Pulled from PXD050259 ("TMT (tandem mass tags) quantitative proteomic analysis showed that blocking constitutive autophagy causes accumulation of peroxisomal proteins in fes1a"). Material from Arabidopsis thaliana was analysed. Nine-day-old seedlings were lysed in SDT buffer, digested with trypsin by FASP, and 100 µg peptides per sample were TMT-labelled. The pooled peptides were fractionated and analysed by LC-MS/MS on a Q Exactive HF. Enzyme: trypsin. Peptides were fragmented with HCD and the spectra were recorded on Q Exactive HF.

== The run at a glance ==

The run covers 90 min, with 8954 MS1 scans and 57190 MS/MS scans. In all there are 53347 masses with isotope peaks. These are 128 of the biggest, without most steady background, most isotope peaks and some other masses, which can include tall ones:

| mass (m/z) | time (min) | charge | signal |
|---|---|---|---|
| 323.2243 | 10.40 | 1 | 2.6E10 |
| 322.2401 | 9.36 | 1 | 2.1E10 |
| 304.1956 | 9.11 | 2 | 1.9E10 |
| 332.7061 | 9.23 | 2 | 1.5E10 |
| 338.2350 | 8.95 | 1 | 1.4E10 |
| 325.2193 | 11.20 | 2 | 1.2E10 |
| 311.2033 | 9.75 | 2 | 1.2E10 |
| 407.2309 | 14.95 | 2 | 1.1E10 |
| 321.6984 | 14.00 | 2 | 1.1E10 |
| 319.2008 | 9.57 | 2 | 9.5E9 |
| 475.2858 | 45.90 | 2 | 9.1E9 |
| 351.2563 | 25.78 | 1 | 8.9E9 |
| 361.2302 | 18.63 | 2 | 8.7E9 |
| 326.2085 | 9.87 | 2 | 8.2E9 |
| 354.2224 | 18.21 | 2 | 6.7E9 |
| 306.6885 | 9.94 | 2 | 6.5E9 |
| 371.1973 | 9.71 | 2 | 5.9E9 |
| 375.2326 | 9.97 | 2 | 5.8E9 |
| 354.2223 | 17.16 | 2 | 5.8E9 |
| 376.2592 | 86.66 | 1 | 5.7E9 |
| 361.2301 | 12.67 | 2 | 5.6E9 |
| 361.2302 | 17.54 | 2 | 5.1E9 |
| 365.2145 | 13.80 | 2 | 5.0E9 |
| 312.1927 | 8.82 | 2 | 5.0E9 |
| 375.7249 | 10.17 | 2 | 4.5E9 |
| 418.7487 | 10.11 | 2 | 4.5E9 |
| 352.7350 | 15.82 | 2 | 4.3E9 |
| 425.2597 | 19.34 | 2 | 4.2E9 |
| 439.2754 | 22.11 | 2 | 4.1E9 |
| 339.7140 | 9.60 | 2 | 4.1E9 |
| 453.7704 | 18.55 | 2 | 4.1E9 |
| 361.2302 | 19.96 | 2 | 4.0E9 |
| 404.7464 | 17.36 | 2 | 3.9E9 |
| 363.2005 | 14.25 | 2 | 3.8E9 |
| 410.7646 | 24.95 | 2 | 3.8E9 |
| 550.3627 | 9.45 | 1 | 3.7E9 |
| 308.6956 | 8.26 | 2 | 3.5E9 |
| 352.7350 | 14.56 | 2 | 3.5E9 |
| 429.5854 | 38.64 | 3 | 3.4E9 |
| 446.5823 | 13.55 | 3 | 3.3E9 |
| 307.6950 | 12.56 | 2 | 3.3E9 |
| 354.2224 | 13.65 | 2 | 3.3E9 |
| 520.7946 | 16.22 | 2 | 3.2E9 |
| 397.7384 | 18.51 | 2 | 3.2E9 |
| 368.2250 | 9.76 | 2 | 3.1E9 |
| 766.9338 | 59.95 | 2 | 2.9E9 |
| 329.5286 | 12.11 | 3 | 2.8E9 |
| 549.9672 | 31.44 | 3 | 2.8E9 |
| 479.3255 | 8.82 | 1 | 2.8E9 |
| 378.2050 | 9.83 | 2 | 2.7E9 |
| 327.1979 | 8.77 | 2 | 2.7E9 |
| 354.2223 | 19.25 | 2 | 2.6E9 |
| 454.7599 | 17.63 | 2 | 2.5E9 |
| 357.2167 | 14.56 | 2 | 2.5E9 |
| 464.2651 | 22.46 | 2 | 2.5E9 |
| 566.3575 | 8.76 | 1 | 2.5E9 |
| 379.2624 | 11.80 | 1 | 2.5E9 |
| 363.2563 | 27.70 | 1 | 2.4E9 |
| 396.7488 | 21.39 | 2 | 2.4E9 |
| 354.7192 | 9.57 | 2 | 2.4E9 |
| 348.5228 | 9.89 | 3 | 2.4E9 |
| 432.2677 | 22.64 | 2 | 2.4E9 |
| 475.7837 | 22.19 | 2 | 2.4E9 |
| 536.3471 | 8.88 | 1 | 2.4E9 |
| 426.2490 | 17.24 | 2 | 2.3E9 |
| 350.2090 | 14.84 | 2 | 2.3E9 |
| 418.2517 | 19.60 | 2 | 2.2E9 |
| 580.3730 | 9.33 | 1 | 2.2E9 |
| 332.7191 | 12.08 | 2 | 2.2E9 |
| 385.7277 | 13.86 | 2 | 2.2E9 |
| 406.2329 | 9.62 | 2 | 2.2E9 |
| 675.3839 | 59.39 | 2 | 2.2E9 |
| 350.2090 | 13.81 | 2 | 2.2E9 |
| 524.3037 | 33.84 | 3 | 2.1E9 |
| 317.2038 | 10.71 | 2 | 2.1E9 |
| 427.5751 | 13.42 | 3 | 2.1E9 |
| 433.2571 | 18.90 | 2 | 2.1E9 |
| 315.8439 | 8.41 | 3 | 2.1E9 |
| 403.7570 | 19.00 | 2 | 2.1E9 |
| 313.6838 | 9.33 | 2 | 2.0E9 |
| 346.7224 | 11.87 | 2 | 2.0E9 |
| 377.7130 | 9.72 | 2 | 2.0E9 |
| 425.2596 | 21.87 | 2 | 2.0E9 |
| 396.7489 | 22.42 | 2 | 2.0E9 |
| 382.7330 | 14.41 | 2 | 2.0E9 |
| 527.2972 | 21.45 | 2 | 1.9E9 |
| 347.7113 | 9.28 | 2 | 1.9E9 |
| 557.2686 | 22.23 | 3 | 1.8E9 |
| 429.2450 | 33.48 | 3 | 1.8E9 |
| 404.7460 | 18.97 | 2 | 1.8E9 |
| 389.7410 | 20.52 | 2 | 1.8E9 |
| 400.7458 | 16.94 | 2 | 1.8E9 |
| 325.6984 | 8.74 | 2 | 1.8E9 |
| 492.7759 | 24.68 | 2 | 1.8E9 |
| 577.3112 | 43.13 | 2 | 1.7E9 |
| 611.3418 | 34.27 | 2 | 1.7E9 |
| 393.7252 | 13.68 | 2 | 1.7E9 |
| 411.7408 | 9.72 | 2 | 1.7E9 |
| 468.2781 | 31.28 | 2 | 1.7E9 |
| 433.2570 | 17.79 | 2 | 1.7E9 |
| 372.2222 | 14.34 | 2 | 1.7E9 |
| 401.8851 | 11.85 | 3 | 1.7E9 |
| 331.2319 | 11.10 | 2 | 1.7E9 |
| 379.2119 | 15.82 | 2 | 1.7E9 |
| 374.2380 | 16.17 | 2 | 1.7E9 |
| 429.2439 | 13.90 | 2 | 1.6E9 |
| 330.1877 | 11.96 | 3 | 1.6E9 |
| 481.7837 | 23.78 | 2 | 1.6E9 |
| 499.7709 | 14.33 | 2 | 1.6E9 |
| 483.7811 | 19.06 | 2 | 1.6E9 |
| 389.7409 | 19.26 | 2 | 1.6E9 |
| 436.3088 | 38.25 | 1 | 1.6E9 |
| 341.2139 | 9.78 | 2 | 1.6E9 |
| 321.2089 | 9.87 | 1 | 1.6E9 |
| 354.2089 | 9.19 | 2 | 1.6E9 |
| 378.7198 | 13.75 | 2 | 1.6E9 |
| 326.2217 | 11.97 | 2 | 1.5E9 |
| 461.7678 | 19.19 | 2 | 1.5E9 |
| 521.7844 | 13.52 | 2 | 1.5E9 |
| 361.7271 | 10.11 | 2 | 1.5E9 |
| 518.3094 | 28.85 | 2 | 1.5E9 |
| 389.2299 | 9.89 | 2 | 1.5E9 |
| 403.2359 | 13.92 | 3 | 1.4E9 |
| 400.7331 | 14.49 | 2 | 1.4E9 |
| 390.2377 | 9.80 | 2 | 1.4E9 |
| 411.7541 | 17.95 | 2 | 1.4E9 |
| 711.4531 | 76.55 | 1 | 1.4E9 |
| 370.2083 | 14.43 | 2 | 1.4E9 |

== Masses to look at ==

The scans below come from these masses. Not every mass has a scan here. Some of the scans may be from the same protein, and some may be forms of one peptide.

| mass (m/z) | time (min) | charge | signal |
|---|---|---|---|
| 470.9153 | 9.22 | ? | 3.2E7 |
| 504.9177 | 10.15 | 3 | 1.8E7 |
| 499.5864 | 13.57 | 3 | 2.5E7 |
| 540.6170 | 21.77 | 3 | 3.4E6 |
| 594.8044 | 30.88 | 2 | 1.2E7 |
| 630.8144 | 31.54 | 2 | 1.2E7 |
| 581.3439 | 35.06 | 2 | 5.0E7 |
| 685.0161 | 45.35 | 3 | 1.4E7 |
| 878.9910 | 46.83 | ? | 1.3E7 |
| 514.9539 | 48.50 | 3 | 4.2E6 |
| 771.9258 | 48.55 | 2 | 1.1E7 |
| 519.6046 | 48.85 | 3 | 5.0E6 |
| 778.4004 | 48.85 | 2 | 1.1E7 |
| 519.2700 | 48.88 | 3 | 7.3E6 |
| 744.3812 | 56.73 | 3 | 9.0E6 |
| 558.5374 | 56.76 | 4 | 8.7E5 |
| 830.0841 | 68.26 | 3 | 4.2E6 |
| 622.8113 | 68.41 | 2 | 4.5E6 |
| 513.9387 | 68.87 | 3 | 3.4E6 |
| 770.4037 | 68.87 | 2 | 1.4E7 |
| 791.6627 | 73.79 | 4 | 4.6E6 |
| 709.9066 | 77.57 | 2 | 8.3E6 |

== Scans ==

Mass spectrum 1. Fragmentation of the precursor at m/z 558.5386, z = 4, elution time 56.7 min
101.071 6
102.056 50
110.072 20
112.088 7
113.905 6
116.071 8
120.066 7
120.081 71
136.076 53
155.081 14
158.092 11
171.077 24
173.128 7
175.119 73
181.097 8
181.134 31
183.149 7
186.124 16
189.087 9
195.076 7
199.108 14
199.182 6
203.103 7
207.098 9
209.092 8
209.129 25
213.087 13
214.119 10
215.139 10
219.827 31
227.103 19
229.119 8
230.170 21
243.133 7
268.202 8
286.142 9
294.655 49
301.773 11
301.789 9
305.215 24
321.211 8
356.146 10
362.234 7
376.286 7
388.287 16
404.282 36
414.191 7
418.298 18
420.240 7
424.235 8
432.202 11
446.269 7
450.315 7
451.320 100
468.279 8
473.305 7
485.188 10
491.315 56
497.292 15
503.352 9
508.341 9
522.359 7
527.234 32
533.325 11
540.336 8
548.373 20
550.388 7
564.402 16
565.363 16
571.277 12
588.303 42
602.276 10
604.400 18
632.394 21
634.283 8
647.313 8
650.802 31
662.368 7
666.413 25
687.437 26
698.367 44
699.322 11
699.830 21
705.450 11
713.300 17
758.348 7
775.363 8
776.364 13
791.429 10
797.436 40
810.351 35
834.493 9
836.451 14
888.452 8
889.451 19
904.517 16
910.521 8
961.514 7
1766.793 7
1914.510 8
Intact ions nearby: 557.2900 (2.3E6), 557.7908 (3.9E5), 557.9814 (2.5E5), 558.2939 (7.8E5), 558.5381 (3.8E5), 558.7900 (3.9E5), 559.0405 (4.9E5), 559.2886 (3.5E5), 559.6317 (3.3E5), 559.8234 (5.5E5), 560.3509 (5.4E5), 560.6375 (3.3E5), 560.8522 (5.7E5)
Proposed peptide: (tmtpro)-VSLTEPPEEEIDPC(cam)RR
How sure: secure, 99%
From: 4-hydroxy-3-methylbut-2-en-1-yl diphosphate synthase (ferredoxin), chloroplastic (ISPG, F4K0E8)
Peaks accounted for: 102.056 -> Imm-E, 112.088 -> Imm-R-NH3, 158.092 -> y1-NH3, 175.119 -> y1, 286.142 -> y4-NH3++, 294.655 -> y4++, 305.215 -> tag ion, 356.146 -> int. PEE, 376.286 -> a1, 404.282 -> b1, 414.191 -> int. PC(cam)R, 473.305 -> b2-H2O, 485.188 -> int. PEEE, 491.315 -> b2, 571.277 -> y4-NH3, 588.303 -> y4, 602.276 -> y9++, 604.400 -> b3, 650.802 -> y10++, 687.437 -> b4-H2O, 699.322 -> y11++, 705.450 -> b4, 713.300 -> int. PEEEID, 834.493 -> b5

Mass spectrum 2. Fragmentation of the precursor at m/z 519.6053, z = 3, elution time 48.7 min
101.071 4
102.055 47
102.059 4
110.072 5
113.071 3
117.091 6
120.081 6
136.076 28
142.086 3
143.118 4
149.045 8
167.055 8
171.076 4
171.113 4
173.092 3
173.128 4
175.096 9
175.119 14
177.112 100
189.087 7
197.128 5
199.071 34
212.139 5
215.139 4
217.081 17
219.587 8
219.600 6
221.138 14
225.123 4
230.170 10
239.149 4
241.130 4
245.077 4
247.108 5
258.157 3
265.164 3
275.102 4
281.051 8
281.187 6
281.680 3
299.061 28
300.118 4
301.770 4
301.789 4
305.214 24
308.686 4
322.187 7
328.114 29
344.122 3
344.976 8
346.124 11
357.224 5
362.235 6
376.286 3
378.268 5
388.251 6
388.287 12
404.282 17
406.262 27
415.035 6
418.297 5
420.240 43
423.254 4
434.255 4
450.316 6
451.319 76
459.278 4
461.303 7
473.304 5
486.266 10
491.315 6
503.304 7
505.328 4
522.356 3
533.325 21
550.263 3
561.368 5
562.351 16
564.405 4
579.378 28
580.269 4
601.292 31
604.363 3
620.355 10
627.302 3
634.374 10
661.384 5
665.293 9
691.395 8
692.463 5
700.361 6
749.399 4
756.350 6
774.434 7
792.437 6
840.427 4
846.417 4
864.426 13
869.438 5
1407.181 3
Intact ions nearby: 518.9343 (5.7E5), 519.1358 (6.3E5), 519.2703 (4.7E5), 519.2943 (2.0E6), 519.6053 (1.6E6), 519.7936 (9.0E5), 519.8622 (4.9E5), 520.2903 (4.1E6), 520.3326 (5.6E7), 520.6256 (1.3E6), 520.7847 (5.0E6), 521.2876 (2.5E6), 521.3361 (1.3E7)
Proposed peptide: (tmtpro)-DITGTVDEVM(ox)R isolated at M+1
How sure: probable, 90%
From: 4-hydroxy-3-methylbut-2-en-1-yl diphosphate synthase (ferredoxin), chloroplastic (ISPG, F4K0E8)
Peaks accounted for: 102.055 -> Imm-E, 175.119 -> y1, 258.157 -> y2-CH4SO, 305.214 -> tag ion, 357.224 -> y3-CH4SO, 420.240 -> b1, 486.266 -> y4-CH4SO, 505.328 -> a2, 533.325 -> b2, 550.263 -> y4, 601.292 -> y5-CH4SO, 634.374 -> b3, 665.293 -> y5, 691.395 -> b4, 700.361 -> y6-CH4SO, 774.434 -> b5-H2O, 792.437 -> b5

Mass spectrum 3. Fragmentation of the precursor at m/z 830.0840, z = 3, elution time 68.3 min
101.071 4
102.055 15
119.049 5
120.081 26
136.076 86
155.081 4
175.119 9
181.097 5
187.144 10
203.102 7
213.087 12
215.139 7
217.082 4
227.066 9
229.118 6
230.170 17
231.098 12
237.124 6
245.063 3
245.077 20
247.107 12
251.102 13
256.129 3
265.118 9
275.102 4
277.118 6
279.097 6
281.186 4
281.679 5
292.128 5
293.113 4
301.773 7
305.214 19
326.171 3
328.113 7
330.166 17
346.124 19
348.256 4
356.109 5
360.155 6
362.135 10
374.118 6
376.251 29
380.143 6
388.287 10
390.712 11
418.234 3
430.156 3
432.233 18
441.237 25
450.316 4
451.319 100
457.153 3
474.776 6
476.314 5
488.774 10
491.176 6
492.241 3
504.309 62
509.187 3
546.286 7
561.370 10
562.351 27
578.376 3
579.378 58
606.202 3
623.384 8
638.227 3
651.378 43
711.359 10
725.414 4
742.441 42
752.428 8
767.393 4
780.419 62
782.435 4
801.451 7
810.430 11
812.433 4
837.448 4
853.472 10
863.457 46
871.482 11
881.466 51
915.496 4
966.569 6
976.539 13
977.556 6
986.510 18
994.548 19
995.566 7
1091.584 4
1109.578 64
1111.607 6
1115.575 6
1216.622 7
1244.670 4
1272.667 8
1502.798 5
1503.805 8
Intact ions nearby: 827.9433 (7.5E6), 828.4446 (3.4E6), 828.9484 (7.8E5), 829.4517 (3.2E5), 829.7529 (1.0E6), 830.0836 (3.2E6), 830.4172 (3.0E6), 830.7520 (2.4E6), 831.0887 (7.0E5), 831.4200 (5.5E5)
Proposed peptide: (tmtpro)-AQFETIDYTEDEYQK(tmtpro)
How sure: secure, 99%
From: 4-hydroxy-3-methylbut-2-en-1-yl diphosphate synthase (ferredoxin), chloroplastic (ISPG, F4K0E8)
Peaks accounted for: 101.071 -> Imm-Q, 102.055 -> Imm-E, 120.081 -> Imm-F, 136.076 -> Imm-Y, 187.144 -> int. TI-CO, 203.102 -> int. ET-CO, 213.087 -> int. ET-H2O, 215.139 -> int. TI, 217.082 -> int. ED-CO, 227.066 -> int. ED-H2O, 229.118 -> int. ID, 231.098 -> int. ET, 237.124 -> int. YT-CO, 245.077 -> int. ED, 247.107 -> int. YT-H2O, 251.102 -> int. DY-CO, 265.118 -> int. YT, 275.102 -> int. EY-H2O, 277.118 -> int. FE, 279.097 -> int. DY, 281.679 -> y2-NH3++, 292.128 -> int. YQ, 293.113 -> int. EY, 305.214 -> tag ion, 328.113 -> int. TED-H2O, 330.166 -> int. TID, 346.124 -> int. TED, 348.256 -> a1, 356.109 -> int. EDE-H2O, 362.135 -> int. DYT-H2O, 374.118 -> int. EDE, 376.251 -> b1, 380.143 -> int. DYT, 451.319 -> y1, 476.314 -> a2, 504.309 -> b2, 509.187 -> int. DYTE, 561.370 -> y2-H2O, 562.351 -> y2-NH3, 579.378 -> y2, 623.384 -> a3, 651.378 -> b3, 725.414 -> y3-NH3, 742.441 -> y3, 752.428 -> a4, 780.419 -> b4, 853.472 -> y4-H2O, 863.457 -> b5-H2O, 871.482 -> y4, 881.466 -> b5, 976.539 -> b6-H2O, 986.510 -> y5, 994.548 -> b6, 1109.578 -> b7

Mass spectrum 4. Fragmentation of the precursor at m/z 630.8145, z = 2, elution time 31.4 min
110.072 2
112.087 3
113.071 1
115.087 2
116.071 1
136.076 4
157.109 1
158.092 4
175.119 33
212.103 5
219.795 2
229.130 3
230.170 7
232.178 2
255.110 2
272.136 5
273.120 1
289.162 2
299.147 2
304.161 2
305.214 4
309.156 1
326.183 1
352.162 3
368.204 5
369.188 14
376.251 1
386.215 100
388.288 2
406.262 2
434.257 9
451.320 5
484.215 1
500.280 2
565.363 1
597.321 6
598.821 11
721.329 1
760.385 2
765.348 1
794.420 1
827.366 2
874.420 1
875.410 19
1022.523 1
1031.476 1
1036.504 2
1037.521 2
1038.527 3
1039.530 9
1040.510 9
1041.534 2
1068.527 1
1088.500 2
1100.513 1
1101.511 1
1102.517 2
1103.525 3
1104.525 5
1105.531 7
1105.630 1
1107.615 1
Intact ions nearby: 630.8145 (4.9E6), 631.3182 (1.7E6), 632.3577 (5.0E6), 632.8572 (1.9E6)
Proposed peptide: (tmtpro)-EYYDPNR
How sure: secure, 99%
From: 15-cis-phytoene desaturase, chloroplastic/chromoplastic (PDS, Q07356)
Peaks accounted for: 112.087 -> Imm-R-NH3, 136.076 -> Imm-Y, 157.109 -> y1-H2O, 158.092 -> y1-NH3, 175.119 -> y1, 212.103 -> int. PN, 272.136 -> y2-NH3, 289.162 -> y2, 305.214 -> tag ion, 368.204 -> y3-H2O, 369.188 -> y3-NH3, 386.215 -> y3, 406.262 -> a1, 434.257 -> b1, 484.215 -> y4-NH3, 597.321 -> b2, 760.385 -> b3, 827.366 -> y6, 875.410 -> b4

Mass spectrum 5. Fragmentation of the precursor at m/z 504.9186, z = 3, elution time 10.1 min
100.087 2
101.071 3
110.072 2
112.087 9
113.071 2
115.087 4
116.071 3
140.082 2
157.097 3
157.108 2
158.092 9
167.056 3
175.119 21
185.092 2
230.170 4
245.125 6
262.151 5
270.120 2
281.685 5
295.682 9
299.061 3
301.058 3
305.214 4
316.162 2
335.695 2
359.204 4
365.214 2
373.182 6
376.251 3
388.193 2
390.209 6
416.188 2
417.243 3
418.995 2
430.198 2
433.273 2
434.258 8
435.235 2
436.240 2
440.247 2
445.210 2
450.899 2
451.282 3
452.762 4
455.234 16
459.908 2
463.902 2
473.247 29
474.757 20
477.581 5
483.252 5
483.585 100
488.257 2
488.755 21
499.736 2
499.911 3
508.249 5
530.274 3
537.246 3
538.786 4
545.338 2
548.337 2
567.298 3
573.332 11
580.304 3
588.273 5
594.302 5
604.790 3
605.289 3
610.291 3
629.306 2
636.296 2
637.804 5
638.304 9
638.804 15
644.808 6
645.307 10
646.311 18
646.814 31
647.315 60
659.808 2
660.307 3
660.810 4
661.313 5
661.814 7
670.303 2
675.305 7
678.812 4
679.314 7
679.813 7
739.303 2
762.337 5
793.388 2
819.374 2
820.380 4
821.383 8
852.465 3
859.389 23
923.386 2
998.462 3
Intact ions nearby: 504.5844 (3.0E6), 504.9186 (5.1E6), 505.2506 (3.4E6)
Proposed peptide: (tmtpro)-ERPSSDM(ox)QSR
How sure: secure, 99%
From: ATP-dependent zinc metalloprotease FTSH 11, chloroplastic/mitochondrial (FTSH11, Q9FGM0)
Peaks accounted for: 101.071 -> Imm-Q, 112.087 -> Imm-R-NH3, 157.108 -> y1-H2O, 158.092 -> y1-NH3, 175.119 -> y1, 245.125 -> y2-NH3, 262.151 -> y2, 295.682 -> b2++, 305.214 -> tag ion, 335.695 -> b3-NH3++, 373.182 -> y3-NH3, 390.209 -> y3, 434.258 -> b1, 473.247 -> y4-CH4SO, 483.585 -> precursor-CH4SO+++, 488.755 -> b6++, 537.246 -> y4, 573.332 -> b2-NH3, 588.273 -> y5-CH4SO, 660.810 -> b9-H2O++, 661.313 -> b9-H2O++ isotope, 661.814 -> b9-H2O++ 2nd isotope, 675.305 -> y6-CH4SO, 739.303 -> y6, 762.337 -> y7-CH4SO, 859.389 -> y8-CH4SO, 923.386 -> y8

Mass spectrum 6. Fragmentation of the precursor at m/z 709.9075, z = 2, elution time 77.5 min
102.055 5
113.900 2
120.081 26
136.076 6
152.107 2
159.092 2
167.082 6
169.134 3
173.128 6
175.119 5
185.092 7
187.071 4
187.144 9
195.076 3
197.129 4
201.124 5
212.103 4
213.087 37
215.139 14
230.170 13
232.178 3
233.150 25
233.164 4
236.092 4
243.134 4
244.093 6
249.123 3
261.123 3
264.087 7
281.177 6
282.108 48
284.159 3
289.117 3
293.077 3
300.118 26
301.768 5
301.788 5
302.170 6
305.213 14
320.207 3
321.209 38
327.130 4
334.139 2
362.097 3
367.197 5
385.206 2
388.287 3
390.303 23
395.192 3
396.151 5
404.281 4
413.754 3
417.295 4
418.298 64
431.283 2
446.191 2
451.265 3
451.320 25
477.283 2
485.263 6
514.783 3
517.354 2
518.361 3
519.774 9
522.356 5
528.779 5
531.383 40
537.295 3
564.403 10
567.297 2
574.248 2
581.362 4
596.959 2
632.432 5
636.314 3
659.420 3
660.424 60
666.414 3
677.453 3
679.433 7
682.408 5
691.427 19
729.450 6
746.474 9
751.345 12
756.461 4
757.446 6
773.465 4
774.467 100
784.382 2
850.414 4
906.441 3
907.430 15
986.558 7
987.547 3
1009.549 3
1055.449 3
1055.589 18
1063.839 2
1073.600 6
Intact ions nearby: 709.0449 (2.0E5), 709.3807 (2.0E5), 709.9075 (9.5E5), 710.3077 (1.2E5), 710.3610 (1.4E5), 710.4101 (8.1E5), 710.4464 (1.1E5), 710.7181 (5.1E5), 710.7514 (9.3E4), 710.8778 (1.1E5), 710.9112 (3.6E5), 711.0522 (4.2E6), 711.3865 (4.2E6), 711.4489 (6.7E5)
Proposed peptide: (tmtpro)-IIENPDSLTL
How sure: secure, 98%
From: Dihydrolipoyllysine-residue acetyltransferase component 4 of pyruvate dehydrogenase complex, chloroplastic (LTA2, Q9SQI8)
Peaks accounted for: 102.055 -> Imm-E, 215.139 -> y2-H2O, 233.150 -> y2, 282.108 -> int. PDS-H2O, 284.159 -> int. SLT-H2O, 300.118 -> int. PDS, 302.170 -> int. SLT, 305.213 -> tag ion, 327.130 -> int. NPD, 390.303 -> a1, 418.298 -> b1, 531.383 -> b2, 632.432 -> a3, 660.424 -> b3, 746.474 -> a4, 756.461 -> b4-H2O, 757.446 -> b4-NH3, 774.467 -> b4

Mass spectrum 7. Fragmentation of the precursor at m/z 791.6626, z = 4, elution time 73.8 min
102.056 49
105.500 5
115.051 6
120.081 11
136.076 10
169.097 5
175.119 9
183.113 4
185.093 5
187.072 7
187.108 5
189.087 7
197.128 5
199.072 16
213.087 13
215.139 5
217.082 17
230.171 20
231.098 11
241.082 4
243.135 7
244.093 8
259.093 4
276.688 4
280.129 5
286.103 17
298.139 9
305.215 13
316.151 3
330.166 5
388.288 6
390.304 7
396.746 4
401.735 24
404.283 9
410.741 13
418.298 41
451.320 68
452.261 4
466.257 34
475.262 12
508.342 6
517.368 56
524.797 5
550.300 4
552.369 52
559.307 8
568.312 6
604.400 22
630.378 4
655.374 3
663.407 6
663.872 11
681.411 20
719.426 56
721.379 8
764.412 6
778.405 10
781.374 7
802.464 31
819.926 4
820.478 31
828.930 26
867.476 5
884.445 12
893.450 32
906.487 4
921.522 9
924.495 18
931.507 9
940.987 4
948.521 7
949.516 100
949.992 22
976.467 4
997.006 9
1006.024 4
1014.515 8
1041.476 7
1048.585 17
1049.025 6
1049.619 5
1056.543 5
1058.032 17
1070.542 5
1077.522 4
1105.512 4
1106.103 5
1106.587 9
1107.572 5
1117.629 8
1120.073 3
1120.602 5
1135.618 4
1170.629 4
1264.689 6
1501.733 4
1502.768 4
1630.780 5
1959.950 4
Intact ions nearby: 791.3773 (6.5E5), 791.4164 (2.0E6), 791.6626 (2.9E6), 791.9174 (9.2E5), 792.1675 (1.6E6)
Proposed peptide: (tmtpro)-LVSDTEVSELETNDRFVGGEETK(tmtpro) isolated at M+1
How sure: secure, 99%
From: ATP-dependent zinc metalloprotease FTSH 11, chloroplastic/mitochondrial (FTSH11, Q9FGM0)
Peaks accounted for: 102.056 -> Imm-E, 115.051 -> int. GG, 120.081 -> Imm-F, 169.097 -> int. VS-H2O, 187.072 -> int. GE, 187.108 -> int. VS, 189.087 -> int. DT-CO, 199.072 -> int. DT-H2O, 213.087 -> int. TE-H2O, 215.139 -> int. EL-CO, 217.082 -> int. DT, 231.098 -> int. TE, 241.082 -> int. EE-H2O, 243.135 -> int. EL, 244.093 -> int. GGE, 259.093 -> int. EE, 276.688 -> y2++, 298.139 -> int. EVS-H2O, 305.215 -> tag ion, 316.151 -> int. EVS, 330.166 -> int. TEV, 390.304 -> a1, 418.298 -> b1, 451.320 -> y1, 517.368 -> b2, 552.369 -> y2, 604.400 -> b3, 663.872 -> y9++, 681.411 -> y3, 719.426 -> b4, 721.379 -> y10++, 778.405 -> y11++, 802.464 -> b5-H2O, 819.926 -> y12-H2O++, 820.478 -> b5, 828.930 -> y12++, 867.476 -> y5, 884.445 -> y13-H2O++, 893.450 -> y13++, 906.487 -> y6-H2O, 921.522 -> a6, 924.495 -> y6, 931.507 -> b6-H2O, 940.987 -> y14-H2O++, 949.516 -> b6, 949.992 -> y14++, 997.006 -> b15++, 1014.515 -> y15++, 1048.585 -> b7, 1049.025 -> y16-H2O++, 1058.032 -> y16++, 1070.542 -> b16++, 1107.572 -> y17++, 1120.073 -> b17++, 1135.618 -> b8, 1170.629 -> y8

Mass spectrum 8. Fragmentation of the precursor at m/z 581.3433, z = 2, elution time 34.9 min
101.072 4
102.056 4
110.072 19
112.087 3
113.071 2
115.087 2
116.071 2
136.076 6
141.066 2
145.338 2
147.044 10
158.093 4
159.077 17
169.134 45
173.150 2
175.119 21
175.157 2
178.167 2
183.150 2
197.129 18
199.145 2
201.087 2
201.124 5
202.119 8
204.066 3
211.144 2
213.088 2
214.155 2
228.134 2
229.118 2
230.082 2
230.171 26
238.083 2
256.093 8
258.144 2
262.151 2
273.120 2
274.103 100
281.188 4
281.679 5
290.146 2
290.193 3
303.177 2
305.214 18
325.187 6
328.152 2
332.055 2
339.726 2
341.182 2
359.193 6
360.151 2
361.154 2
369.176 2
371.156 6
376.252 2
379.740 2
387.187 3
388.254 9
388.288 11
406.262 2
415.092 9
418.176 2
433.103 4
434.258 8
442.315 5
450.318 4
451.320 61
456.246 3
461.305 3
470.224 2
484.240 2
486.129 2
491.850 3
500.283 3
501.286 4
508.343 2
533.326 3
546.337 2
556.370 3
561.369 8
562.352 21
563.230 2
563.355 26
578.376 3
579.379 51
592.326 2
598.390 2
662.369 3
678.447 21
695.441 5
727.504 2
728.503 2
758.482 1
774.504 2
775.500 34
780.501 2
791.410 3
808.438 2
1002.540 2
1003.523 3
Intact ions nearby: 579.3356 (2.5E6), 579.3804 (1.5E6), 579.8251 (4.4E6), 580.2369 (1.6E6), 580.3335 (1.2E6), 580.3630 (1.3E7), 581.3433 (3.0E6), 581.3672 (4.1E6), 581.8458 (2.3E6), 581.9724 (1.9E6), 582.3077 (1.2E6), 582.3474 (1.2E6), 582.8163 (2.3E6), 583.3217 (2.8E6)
Proposed peptide: TGDLPVQK(tmtpro)
How sure: secure, 99%
From: 4-hydroxy-3-methylbut-2-en-1-yl diphosphate synthase (ferredoxin), chloroplastic (ISPG, F4K0E8)
Peaks accounted for: 101.072 -> Imm-Q, 141.066 -> b2-H2O, 159.077 -> b2, 169.134 -> int. PV-CO, 183.150 -> int. LP-CO, 197.129 -> int. PV, 201.124 -> int. DL-CO, 211.144 -> int. LP, 228.134 -> int. VQ, 229.118 -> int. DL, 256.093 -> b3-H2O, 274.103 -> b3, 305.214 -> tag ion, 325.187 -> int. PVQ, 359.193 -> a4, 369.176 -> b4-H2O, 379.740 -> y4-NH3++, 387.187 -> b4, 388.254 -> y4++, 451.320 -> y1, 456.246 -> a5, 484.240 -> b5, 561.369 -> y2-H2O, 562.352 -> y2-NH3, 579.379 -> y2, 678.447 -> y3, 775.500 -> y4

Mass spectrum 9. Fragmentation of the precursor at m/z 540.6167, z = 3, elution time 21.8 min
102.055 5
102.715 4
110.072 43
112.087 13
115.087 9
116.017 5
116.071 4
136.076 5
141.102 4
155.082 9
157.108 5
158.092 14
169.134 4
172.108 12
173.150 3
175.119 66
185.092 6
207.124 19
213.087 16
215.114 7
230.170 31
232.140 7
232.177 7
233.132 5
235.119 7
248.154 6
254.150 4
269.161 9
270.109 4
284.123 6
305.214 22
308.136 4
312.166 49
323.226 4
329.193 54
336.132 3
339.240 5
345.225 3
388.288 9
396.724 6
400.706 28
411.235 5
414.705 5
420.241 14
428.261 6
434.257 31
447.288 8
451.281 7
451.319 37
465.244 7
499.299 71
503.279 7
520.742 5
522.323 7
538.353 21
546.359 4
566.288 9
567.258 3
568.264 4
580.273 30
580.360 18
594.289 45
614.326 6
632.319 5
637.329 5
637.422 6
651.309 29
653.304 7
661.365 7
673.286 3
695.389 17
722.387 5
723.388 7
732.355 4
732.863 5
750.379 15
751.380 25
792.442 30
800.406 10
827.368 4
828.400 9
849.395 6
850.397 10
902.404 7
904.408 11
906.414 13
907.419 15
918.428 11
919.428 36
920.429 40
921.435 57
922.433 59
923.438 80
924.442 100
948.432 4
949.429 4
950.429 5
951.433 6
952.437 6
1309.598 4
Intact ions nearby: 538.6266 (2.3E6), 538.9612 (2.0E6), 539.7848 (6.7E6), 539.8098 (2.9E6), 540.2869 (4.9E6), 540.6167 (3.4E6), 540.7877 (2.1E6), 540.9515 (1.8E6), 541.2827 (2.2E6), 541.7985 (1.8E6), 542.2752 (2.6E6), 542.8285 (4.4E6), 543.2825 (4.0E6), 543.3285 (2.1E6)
Proposed peptide: (tmtpro)-EC(cam)PHPDEK(tmtpro)
How sure: secure, 99%
From: Homeobox-leucine zipper protein HDG11 (HDG11, Q9FX31) (or a close relative)
Peaks accounted for: 102.055 -> Imm-E, 110.072 -> Imm-H, 305.214 -> tag ion, 396.724 -> y4++, 414.705 -> b4++, 434.257 -> b1, 451.319 -> y1, 520.742 -> b6++, 566.288 -> a2, 580.360 -> y2, 594.289 -> b2, 695.389 -> y3, 792.442 -> y4, 800.406 -> a4, 828.400 -> b4
Looks chimeric with: (tmtpro)-C(cam)DAVPGR, 2+, precursor 539.78. Ions: 175.119 -> y1, 232.140 -> y2, 329.193 -> y3, 428.261 -> y4, 499.299 -> y5, 580.273 -> b2, 614.326 -> y6, 651.309 -> b3, 750.379 -> b4

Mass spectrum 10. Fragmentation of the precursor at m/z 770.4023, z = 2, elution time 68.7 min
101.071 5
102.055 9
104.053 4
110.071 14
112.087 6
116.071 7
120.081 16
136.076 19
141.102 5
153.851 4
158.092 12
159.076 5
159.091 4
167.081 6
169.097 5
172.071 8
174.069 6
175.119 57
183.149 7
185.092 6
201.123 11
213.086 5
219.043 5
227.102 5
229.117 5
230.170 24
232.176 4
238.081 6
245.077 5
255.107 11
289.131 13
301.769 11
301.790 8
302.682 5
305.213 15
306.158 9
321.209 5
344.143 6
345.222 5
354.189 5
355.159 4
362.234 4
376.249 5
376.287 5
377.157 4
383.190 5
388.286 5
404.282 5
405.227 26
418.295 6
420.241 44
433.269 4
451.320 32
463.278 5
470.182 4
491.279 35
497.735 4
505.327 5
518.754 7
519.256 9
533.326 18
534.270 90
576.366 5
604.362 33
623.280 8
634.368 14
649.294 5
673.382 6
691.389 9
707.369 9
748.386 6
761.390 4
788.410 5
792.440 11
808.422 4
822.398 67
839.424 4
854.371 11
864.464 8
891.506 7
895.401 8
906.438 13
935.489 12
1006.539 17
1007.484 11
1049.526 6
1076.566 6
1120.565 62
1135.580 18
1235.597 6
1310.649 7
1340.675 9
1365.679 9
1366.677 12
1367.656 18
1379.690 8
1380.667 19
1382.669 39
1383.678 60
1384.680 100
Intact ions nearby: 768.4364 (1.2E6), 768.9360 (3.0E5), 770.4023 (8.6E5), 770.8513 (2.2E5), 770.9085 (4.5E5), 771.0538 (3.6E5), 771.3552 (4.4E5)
Proposed peptide: (tmtpro)-DITGTVDEVMR
How sure: secure, 99%
From: 4-hydroxy-3-methylbut-2-en-1-yl diphosphate synthase (ferredoxin), chloroplastic (ISPG, F4K0E8)
Peaks accounted for: 102.055 -> Imm-E, 104.053 -> Imm-M, 112.087 -> Imm-R-NH3, 158.092 -> y1-NH3, 175.119 -> y1, 289.131 -> y2-NH3, 305.213 -> tag ion, 306.158 -> y2, 344.143 -> int. VDE, 405.227 -> y3, 420.241 -> b1, 505.327 -> a2, 533.326 -> b2, 534.270 -> y4, 634.368 -> b3, 649.294 -> y5, 673.382 -> b4-H2O, 691.389 -> b4, 761.390 -> precursor-H2O++, 792.440 -> b5, 891.506 -> b6, 906.438 -> y8, 1006.539 -> b7, 1007.484 -> y9, 1120.565 -> y10, 1135.580 -> b8, 1365.679 -> b10, 1366.677 -> b10 isotope

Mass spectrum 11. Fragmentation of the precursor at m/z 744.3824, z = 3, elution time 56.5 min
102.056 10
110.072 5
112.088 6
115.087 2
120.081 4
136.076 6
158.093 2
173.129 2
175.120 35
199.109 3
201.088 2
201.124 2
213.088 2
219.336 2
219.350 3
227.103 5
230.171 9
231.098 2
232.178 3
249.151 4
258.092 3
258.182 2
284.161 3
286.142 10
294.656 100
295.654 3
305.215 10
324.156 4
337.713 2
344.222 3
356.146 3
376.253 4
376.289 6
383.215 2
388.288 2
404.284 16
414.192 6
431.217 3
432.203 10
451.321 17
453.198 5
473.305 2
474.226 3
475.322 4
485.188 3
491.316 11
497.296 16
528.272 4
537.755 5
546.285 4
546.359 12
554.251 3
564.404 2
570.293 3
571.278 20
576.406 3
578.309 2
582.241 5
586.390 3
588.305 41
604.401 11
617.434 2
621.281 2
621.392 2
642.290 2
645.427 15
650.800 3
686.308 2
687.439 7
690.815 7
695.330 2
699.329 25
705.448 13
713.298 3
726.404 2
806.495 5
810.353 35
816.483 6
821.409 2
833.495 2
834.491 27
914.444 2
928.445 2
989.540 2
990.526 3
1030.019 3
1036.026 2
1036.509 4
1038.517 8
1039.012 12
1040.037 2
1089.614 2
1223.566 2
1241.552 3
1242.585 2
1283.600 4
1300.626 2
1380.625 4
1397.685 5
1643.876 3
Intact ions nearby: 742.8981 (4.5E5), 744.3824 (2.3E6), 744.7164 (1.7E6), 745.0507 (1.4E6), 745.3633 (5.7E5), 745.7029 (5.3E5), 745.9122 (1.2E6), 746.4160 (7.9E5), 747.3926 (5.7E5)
The same neutral mass as scan 1, in a different charge state and at about the same time. Shared peaks include that scan's b3, b4, b5, y1, y4, y4++, y10++ and y11++.
Proposed peptide: (tmtpro)-VSLTEPPEEEIDPC(cam)RR
How sure: secure, 99%
From: 4-hydroxy-3-methylbut-2-en-1-yl diphosphate synthase (ferredoxin), chloroplastic (ISPG, F4K0E8)
Peaks accounted for: 102.056 -> Imm-E, 112.088 -> Imm-R-NH3, 158.093 -> y1-NH3, 173.129 -> int. SL-CO, 175.120 -> y1, 199.109 -> int. EP-CO, 201.124 -> int. SL, 213.088 -> int. DP, 227.103 -> int. EP, 231.098 -> int. TE, 258.092 -> int. PC(cam), 286.142 -> y4-NH3++, 294.656 -> y4++, 305.215 -> tag ion, 324.156 -> int. EPP, 356.146 -> int. PEE, 376.289 -> a1, 404.284 -> b1, 414.192 -> int. PC(cam)R, 431.217 -> int. SLTE, 453.198 -> int. EPPE, 473.305 -> b2-H2O, 474.226 -> y3-NH3, 485.188 -> int. PEEE, 491.316 -> b2, 537.755 -> y8++, 570.293 -> y4-H2O, 571.278 -> y4-NH3, 576.406 -> a3, 582.241 -> int. PPEEE, 586.390 -> b3-H2O, 588.305 -> y4, 604.401 -> b3, 642.290 -> y10-NH3++, 650.800 -> y10++, 686.308 -> y5-NH3, 687.439 -> b4-H2O, 690.815 -> y11-NH3++, 695.330 -> int. PPEEEI, 699.329 -> y11++, 705.448 -> b4, 713.298 -> int. PEEEID, 806.495 -> a5, 816.483 -> b5-H2O, 834.491 -> b5, 1380.625 -> y11-NH3

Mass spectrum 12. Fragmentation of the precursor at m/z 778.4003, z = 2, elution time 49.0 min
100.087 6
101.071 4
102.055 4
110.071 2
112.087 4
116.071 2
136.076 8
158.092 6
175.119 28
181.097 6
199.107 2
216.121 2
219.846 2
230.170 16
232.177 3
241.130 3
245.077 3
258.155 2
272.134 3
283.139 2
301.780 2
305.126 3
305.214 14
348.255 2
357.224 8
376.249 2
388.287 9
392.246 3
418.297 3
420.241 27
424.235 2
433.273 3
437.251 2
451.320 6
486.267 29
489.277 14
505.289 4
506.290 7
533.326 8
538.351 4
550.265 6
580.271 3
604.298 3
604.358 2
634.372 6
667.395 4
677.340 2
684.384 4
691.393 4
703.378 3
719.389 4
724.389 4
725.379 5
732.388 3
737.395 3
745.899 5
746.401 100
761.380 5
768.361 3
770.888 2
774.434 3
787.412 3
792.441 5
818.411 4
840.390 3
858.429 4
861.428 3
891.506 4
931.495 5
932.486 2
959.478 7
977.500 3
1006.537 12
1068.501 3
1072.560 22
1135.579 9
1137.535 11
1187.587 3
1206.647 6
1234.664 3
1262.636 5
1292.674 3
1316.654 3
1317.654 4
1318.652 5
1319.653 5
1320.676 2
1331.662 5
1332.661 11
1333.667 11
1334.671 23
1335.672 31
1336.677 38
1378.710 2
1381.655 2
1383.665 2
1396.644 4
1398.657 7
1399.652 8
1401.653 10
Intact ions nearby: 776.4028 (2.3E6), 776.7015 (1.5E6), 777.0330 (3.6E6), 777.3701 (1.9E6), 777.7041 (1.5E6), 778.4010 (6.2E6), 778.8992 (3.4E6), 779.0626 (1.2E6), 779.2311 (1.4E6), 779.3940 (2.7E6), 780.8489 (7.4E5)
Against scan 10, the neutral mass is about 16.00 Da heavier. The peaks in common include that scan's b2, b3, b4, b5, b6, b7, b8 and y1. Moved by the same mass: that scan's y4 to 550.265.
Proposed peptide: (tmtpro)-DITGTVDEVM(ox)R
How sure: secure, 99%
From: 4-hydroxy-3-methylbut-2-en-1-yl diphosphate synthase (ferredoxin), chloroplastic (ISPG, F4K0E8)
Peaks accounted for: 102.055 -> Imm-E, 112.087 -> Imm-R-NH3, 158.092 -> y1-NH3, 175.119 -> y1, 258.155 -> y2-CH4SO, 305.126 -> y2-NH3, 305.214 -> tag ion, 357.224 -> y3-CH4SO, 392.246 -> a1, 420.241 -> b1, 486.267 -> y4-CH4SO, 533.326 -> b2, 550.265 -> y4, 634.372 -> b3, 691.393 -> b4, 746.401 -> precursor-CH4SO++, 774.434 -> b5-H2O, 792.441 -> b5, 858.429 -> y8-CH4SO, 891.506 -> b6, 959.478 -> y9-CH4SO, 1006.537 -> b7, 1072.560 -> y10-CH4SO, 1135.579 -> b8

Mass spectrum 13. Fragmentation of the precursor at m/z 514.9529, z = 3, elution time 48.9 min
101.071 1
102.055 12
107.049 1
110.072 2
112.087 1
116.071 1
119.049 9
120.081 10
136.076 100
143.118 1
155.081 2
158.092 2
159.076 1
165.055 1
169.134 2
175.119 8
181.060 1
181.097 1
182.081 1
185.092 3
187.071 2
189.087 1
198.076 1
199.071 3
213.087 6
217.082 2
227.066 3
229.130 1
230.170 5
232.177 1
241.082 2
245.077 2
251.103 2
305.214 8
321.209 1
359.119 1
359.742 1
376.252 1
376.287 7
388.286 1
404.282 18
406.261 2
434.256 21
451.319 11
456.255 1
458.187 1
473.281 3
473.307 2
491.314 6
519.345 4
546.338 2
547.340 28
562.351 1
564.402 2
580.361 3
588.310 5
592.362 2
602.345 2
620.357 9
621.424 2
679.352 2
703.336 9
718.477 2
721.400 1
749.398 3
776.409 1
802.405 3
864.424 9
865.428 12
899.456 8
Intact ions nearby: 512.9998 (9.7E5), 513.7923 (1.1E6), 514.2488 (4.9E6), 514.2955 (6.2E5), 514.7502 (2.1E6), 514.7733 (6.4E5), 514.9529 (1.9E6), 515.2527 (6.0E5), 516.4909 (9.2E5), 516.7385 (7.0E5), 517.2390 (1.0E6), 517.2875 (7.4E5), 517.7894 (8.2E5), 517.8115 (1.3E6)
Proposed peptide: (tmtpro)-ELPPVDDQVAR
How sure: secure, 99%
From: 4-hydroxy-3-methylbut-2-en-1-yl diphosphate synthase (ferredoxin), chloroplastic (ISPG, F4K0E8)
Peaks accounted for: 101.071 -> Imm-Q, 102.055 -> Imm-E, 112.087 -> Imm-R-NH3, 158.092 -> y1-NH3, 175.119 -> y1, 229.130 -> y2-NH3, 305.214 -> tag ion, 359.119 -> int. DDQ, 406.261 -> a1, 434.256 -> b1, 456.255 -> y4-NH3, 458.187 -> int. VDDQ, 473.281 -> y4, 519.345 -> a2, 547.340 -> b2, 588.310 -> y5, 703.336 -> y6, 802.405 -> y7, 899.456 -> y8

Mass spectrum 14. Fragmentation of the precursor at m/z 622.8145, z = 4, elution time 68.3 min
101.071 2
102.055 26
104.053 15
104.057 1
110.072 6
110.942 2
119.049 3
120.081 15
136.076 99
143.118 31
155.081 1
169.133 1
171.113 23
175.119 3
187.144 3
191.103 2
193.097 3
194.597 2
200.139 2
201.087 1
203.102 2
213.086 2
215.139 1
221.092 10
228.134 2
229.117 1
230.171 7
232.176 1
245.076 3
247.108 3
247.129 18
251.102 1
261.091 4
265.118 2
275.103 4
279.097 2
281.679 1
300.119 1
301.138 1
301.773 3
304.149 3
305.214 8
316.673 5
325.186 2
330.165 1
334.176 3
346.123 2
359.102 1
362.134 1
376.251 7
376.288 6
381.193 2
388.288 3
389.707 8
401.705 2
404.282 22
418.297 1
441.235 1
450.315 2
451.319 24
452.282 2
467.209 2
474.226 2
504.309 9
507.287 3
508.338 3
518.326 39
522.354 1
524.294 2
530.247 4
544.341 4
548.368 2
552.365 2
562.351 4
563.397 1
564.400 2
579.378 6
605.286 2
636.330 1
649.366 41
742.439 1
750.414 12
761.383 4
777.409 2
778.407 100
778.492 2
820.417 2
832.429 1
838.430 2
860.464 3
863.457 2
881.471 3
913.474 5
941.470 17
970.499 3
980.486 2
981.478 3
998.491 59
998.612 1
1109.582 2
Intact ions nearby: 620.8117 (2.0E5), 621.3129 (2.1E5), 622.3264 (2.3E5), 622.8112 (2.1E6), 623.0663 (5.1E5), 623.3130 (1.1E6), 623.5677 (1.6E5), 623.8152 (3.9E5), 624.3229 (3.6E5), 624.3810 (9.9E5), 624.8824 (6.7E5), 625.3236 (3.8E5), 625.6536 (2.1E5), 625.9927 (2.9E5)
The same neutral mass as scan 3, at another charge and at about the same time. Recurring here: scan 3's b1, b2, b5, b7, y1, y2 and y3.
Proposed peptide: (tmtpro)-AQFETIDYTEDEYQK(tmtpro)
How sure: secure, 99%
From: 4-hydroxy-3-methylbut-2-en-1-yl diphosphate synthase (ferredoxin), chloroplastic (ISPG, F4K0E8)
Peaks accounted for: 101.071 -> Imm-Q, 102.055 -> Imm-E, 120.081 -> Imm-F, 136.076 -> Imm-Y, 281.679 -> y2-NH3++, 305.214 -> tag ion, 330.165 -> int. TID, 346.123 -> int. TED, 376.251 -> b1, 451.319 -> y1, 504.309 -> b2, 562.351 -> y2-NH3, 579.378 -> y2, 742.439 -> y3, 863.457 -> b5-H2O, 881.471 -> b5, 1109.582 -> b7

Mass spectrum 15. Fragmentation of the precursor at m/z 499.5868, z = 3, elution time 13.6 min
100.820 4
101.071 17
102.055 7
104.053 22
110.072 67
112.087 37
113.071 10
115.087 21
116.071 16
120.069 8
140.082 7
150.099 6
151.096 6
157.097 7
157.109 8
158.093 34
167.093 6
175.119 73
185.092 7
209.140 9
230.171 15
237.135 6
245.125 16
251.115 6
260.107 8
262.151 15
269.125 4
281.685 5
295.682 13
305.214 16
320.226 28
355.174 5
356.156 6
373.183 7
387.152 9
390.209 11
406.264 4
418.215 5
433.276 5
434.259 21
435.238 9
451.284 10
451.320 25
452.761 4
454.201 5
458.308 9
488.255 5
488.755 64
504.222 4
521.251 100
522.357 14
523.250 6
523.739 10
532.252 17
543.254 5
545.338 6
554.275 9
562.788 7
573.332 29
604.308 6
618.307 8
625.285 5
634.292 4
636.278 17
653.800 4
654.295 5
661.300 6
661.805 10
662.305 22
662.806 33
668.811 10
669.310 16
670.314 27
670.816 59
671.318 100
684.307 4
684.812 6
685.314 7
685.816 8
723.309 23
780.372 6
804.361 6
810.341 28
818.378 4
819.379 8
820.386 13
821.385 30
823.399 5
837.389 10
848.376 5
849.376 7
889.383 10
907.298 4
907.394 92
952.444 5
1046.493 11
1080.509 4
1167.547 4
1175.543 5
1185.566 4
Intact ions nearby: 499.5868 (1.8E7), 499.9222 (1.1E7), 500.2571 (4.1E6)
Compared with scan 5, this peptide measures about 16.00 Da lighter. Recurring here: scan 5's b1, b2++, b6++, y1, y2 and y3. Moved by the same mass: that scan's y4 to 521.251, y6 to 723.309, y8 to 907.394.
Proposed peptide: (tmtpro)-ERPSSDMQSR
How sure: secure, 99%
From: ATP-dependent zinc metalloprotease FTSH 11, chloroplastic/mitochondrial (FTSH11, Q9FGM0)
Peaks accounted for: 101.071 -> Imm-Q, 102.055 -> Imm-E, 104.053 -> Imm-M, 112.087 -> Imm-R-NH3, 157.097 -> int. PS-CO, 157.109 -> y1-H2O, 158.093 -> y1-NH3, 175.119 -> y1, 185.092 -> int. PS, 245.125 -> y2-NH3, 260.107 -> int. MQ, 262.151 -> y2, 295.682 -> b2++, 305.214 -> tag ion, 373.183 -> y3-NH3, 387.152 -> int. PSSD, 390.209 -> y3, 406.264 -> a1, 434.259 -> b1, 454.201 -> y8++, 488.755 -> b6++, 504.222 -> y4-NH3, 521.251 -> y4, 523.250 -> y9-H2O++, 523.739 -> y9-NH3++, 532.252 -> y9++, 554.275 -> b7++, 573.332 -> b2-NH3, 618.307 -> b8++, 636.278 -> y5, 723.309 -> y6, 810.341 -> y7, 889.383 -> y8-H2O, 907.394 -> y8

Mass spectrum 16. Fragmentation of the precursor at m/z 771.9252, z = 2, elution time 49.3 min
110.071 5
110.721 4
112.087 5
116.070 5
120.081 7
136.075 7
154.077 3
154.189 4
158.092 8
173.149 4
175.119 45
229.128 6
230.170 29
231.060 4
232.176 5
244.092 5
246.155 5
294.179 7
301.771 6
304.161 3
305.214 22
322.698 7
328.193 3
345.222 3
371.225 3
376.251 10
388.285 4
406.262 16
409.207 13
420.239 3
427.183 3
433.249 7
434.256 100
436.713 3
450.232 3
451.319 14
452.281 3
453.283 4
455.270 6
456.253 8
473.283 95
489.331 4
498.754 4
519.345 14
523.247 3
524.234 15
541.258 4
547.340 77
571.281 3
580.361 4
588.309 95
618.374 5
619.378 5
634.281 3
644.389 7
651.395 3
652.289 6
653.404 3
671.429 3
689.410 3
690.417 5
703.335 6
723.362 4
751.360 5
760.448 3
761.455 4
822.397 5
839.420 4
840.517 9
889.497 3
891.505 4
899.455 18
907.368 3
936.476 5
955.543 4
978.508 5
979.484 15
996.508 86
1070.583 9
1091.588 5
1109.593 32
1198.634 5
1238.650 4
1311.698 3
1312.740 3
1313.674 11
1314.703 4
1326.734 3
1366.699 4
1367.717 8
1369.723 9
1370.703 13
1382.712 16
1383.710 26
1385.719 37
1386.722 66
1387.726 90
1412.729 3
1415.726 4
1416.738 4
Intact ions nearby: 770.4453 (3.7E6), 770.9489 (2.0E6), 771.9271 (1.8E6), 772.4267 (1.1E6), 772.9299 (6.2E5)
Same neutral mass as scan 13, in a different charge state and at about the same time. The peaks in common include scan 13's b1, b2, y1, y4, y5, y6 and y8.
Proposed peptide: (tmtpro)-ELPPVDDQVAR
How sure: secure, 99%
From: 4-hydroxy-3-methylbut-2-en-1-yl diphosphate synthase (ferredoxin), chloroplastic (ISPG, F4K0E8)
Peaks accounted for: 112.087 -> Imm-R-NH3, 158.092 -> y1-NH3, 175.119 -> y1, 229.128 -> y2-NH3, 231.060 -> int. DD, 244.092 -> int. DQ, 246.155 -> y2, 294.179 -> int. PPV, 305.214 -> tag ion, 328.193 -> y3-NH3, 345.222 -> y3, 406.262 -> a1, 409.207 -> int. PPVD, 427.183 -> int. PVDD, 434.256 -> b1, 450.232 -> y8++, 455.270 -> y4-H2O, 456.253 -> y4-NH3, 473.283 -> y4, 498.754 -> y9++, 519.345 -> a2, 524.234 -> int. PPVDD, 547.340 -> b2, 571.281 -> y5-NH3, 588.309 -> y5, 644.389 -> b3, 652.289 -> int. PPVDDQ, 703.335 -> y6, 840.517 -> b5, 899.455 -> y8, 955.543 -> b6, 978.508 -> y9-H2O, 979.484 -> y9-NH3, 996.508 -> y9, 1091.588 -> y10-H2O, 1109.593 -> y10, 1198.634 -> b8
Looks chimeric with: (tmtpro)-AIEAAEAEK(tmtpro), 2+, precursor 770.45. Ions: 451.319 -> y1, 489.331 -> b2, 580.361 -> y2, 618.374 -> b3, 651.395 -> y3, 689.410 -> b4, 760.448 -> b5, 889.497 -> b6

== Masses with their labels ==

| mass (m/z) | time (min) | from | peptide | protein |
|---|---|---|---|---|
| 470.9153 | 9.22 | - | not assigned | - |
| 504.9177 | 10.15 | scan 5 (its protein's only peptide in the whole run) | (tmtpro)-ERPSSDM(ox)QSR | FTSH11 (rests on one peptide) |
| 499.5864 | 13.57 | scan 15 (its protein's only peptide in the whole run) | (tmtpro)-ERPSSDMQSR | FTSH11 (rests on one peptide) |
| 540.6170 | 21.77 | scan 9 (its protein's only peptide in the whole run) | (tmtpro)-EC(cam)PHPDEK(tmtpro) | HDG11 (or a close relative) (rests on one peptide) |
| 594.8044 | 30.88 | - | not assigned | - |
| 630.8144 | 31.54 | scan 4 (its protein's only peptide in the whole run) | (tmtpro)-EYYDPNR | PDS (rests on one peptide) |
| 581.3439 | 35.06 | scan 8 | TGDLPVQK(tmtpro) | ISPG |
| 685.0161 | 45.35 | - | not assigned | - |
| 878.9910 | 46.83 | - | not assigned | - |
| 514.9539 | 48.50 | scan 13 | (tmtpro)-ELPPVDDQVAR | ISPG |
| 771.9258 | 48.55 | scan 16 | (tmtpro)-ELPPVDDQVAR | ISPG |
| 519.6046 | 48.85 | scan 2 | (tmtpro)-DITGTVDEVM(ox)R isolated at M+1 | ISPG |
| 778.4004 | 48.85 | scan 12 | (tmtpro)-DITGTVDEVM(ox)R | ISPG |
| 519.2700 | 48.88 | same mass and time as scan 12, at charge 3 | (tmtpro)-DITGTVDEVM(ox)R | ISPG |
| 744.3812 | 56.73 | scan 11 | (tmtpro)-VSLTEPPEEEIDPC(cam)RR | ISPG |
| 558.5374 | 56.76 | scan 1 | (tmtpro)-VSLTEPPEEEIDPC(cam)RR | ISPG |
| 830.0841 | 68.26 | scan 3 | (tmtpro)-AQFETIDYTEDEYQK(tmtpro) | ISPG |
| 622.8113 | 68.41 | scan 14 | (tmtpro)-AQFETIDYTEDEYQK(tmtpro) | ISPG |
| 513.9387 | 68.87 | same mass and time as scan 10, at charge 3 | (tmtpro)-DITGTVDEVMR | ISPG |
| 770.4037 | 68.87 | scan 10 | (tmtpro)-DITGTVDEVMR | ISPG |
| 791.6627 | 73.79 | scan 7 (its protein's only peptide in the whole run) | (tmtpro)-LVSDTEVSELETNDRFVGGEETK(tmtpro) isolated at M+1 | FTSH11 (rests on one peptide) |
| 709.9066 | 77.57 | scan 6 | (tmtpro)-IIENPDSLTL | LTA2 |

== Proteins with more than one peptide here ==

- Scans 1, 2, 3, 8, 10, 11, 12, 13, 14 and 16: 5 peptides of 4-hydroxy-3-methylbut-2-en-1-yl diphosphate synthase (ferredoxin), chloroplastic (ISPG, F4K0E8). These scans cover residues 115-125, 196-210, 343-358, 390-397 and 456-466 of its 741 residues.
- Scans 5, 7 and 15: 2 peptides of ATP-dependent zinc metalloprotease FTSH 11, chloroplastic/mitochondrial (FTSH11, Q9FGM0). These scans cover residues 91-113 and 726-735 of its 806 residues.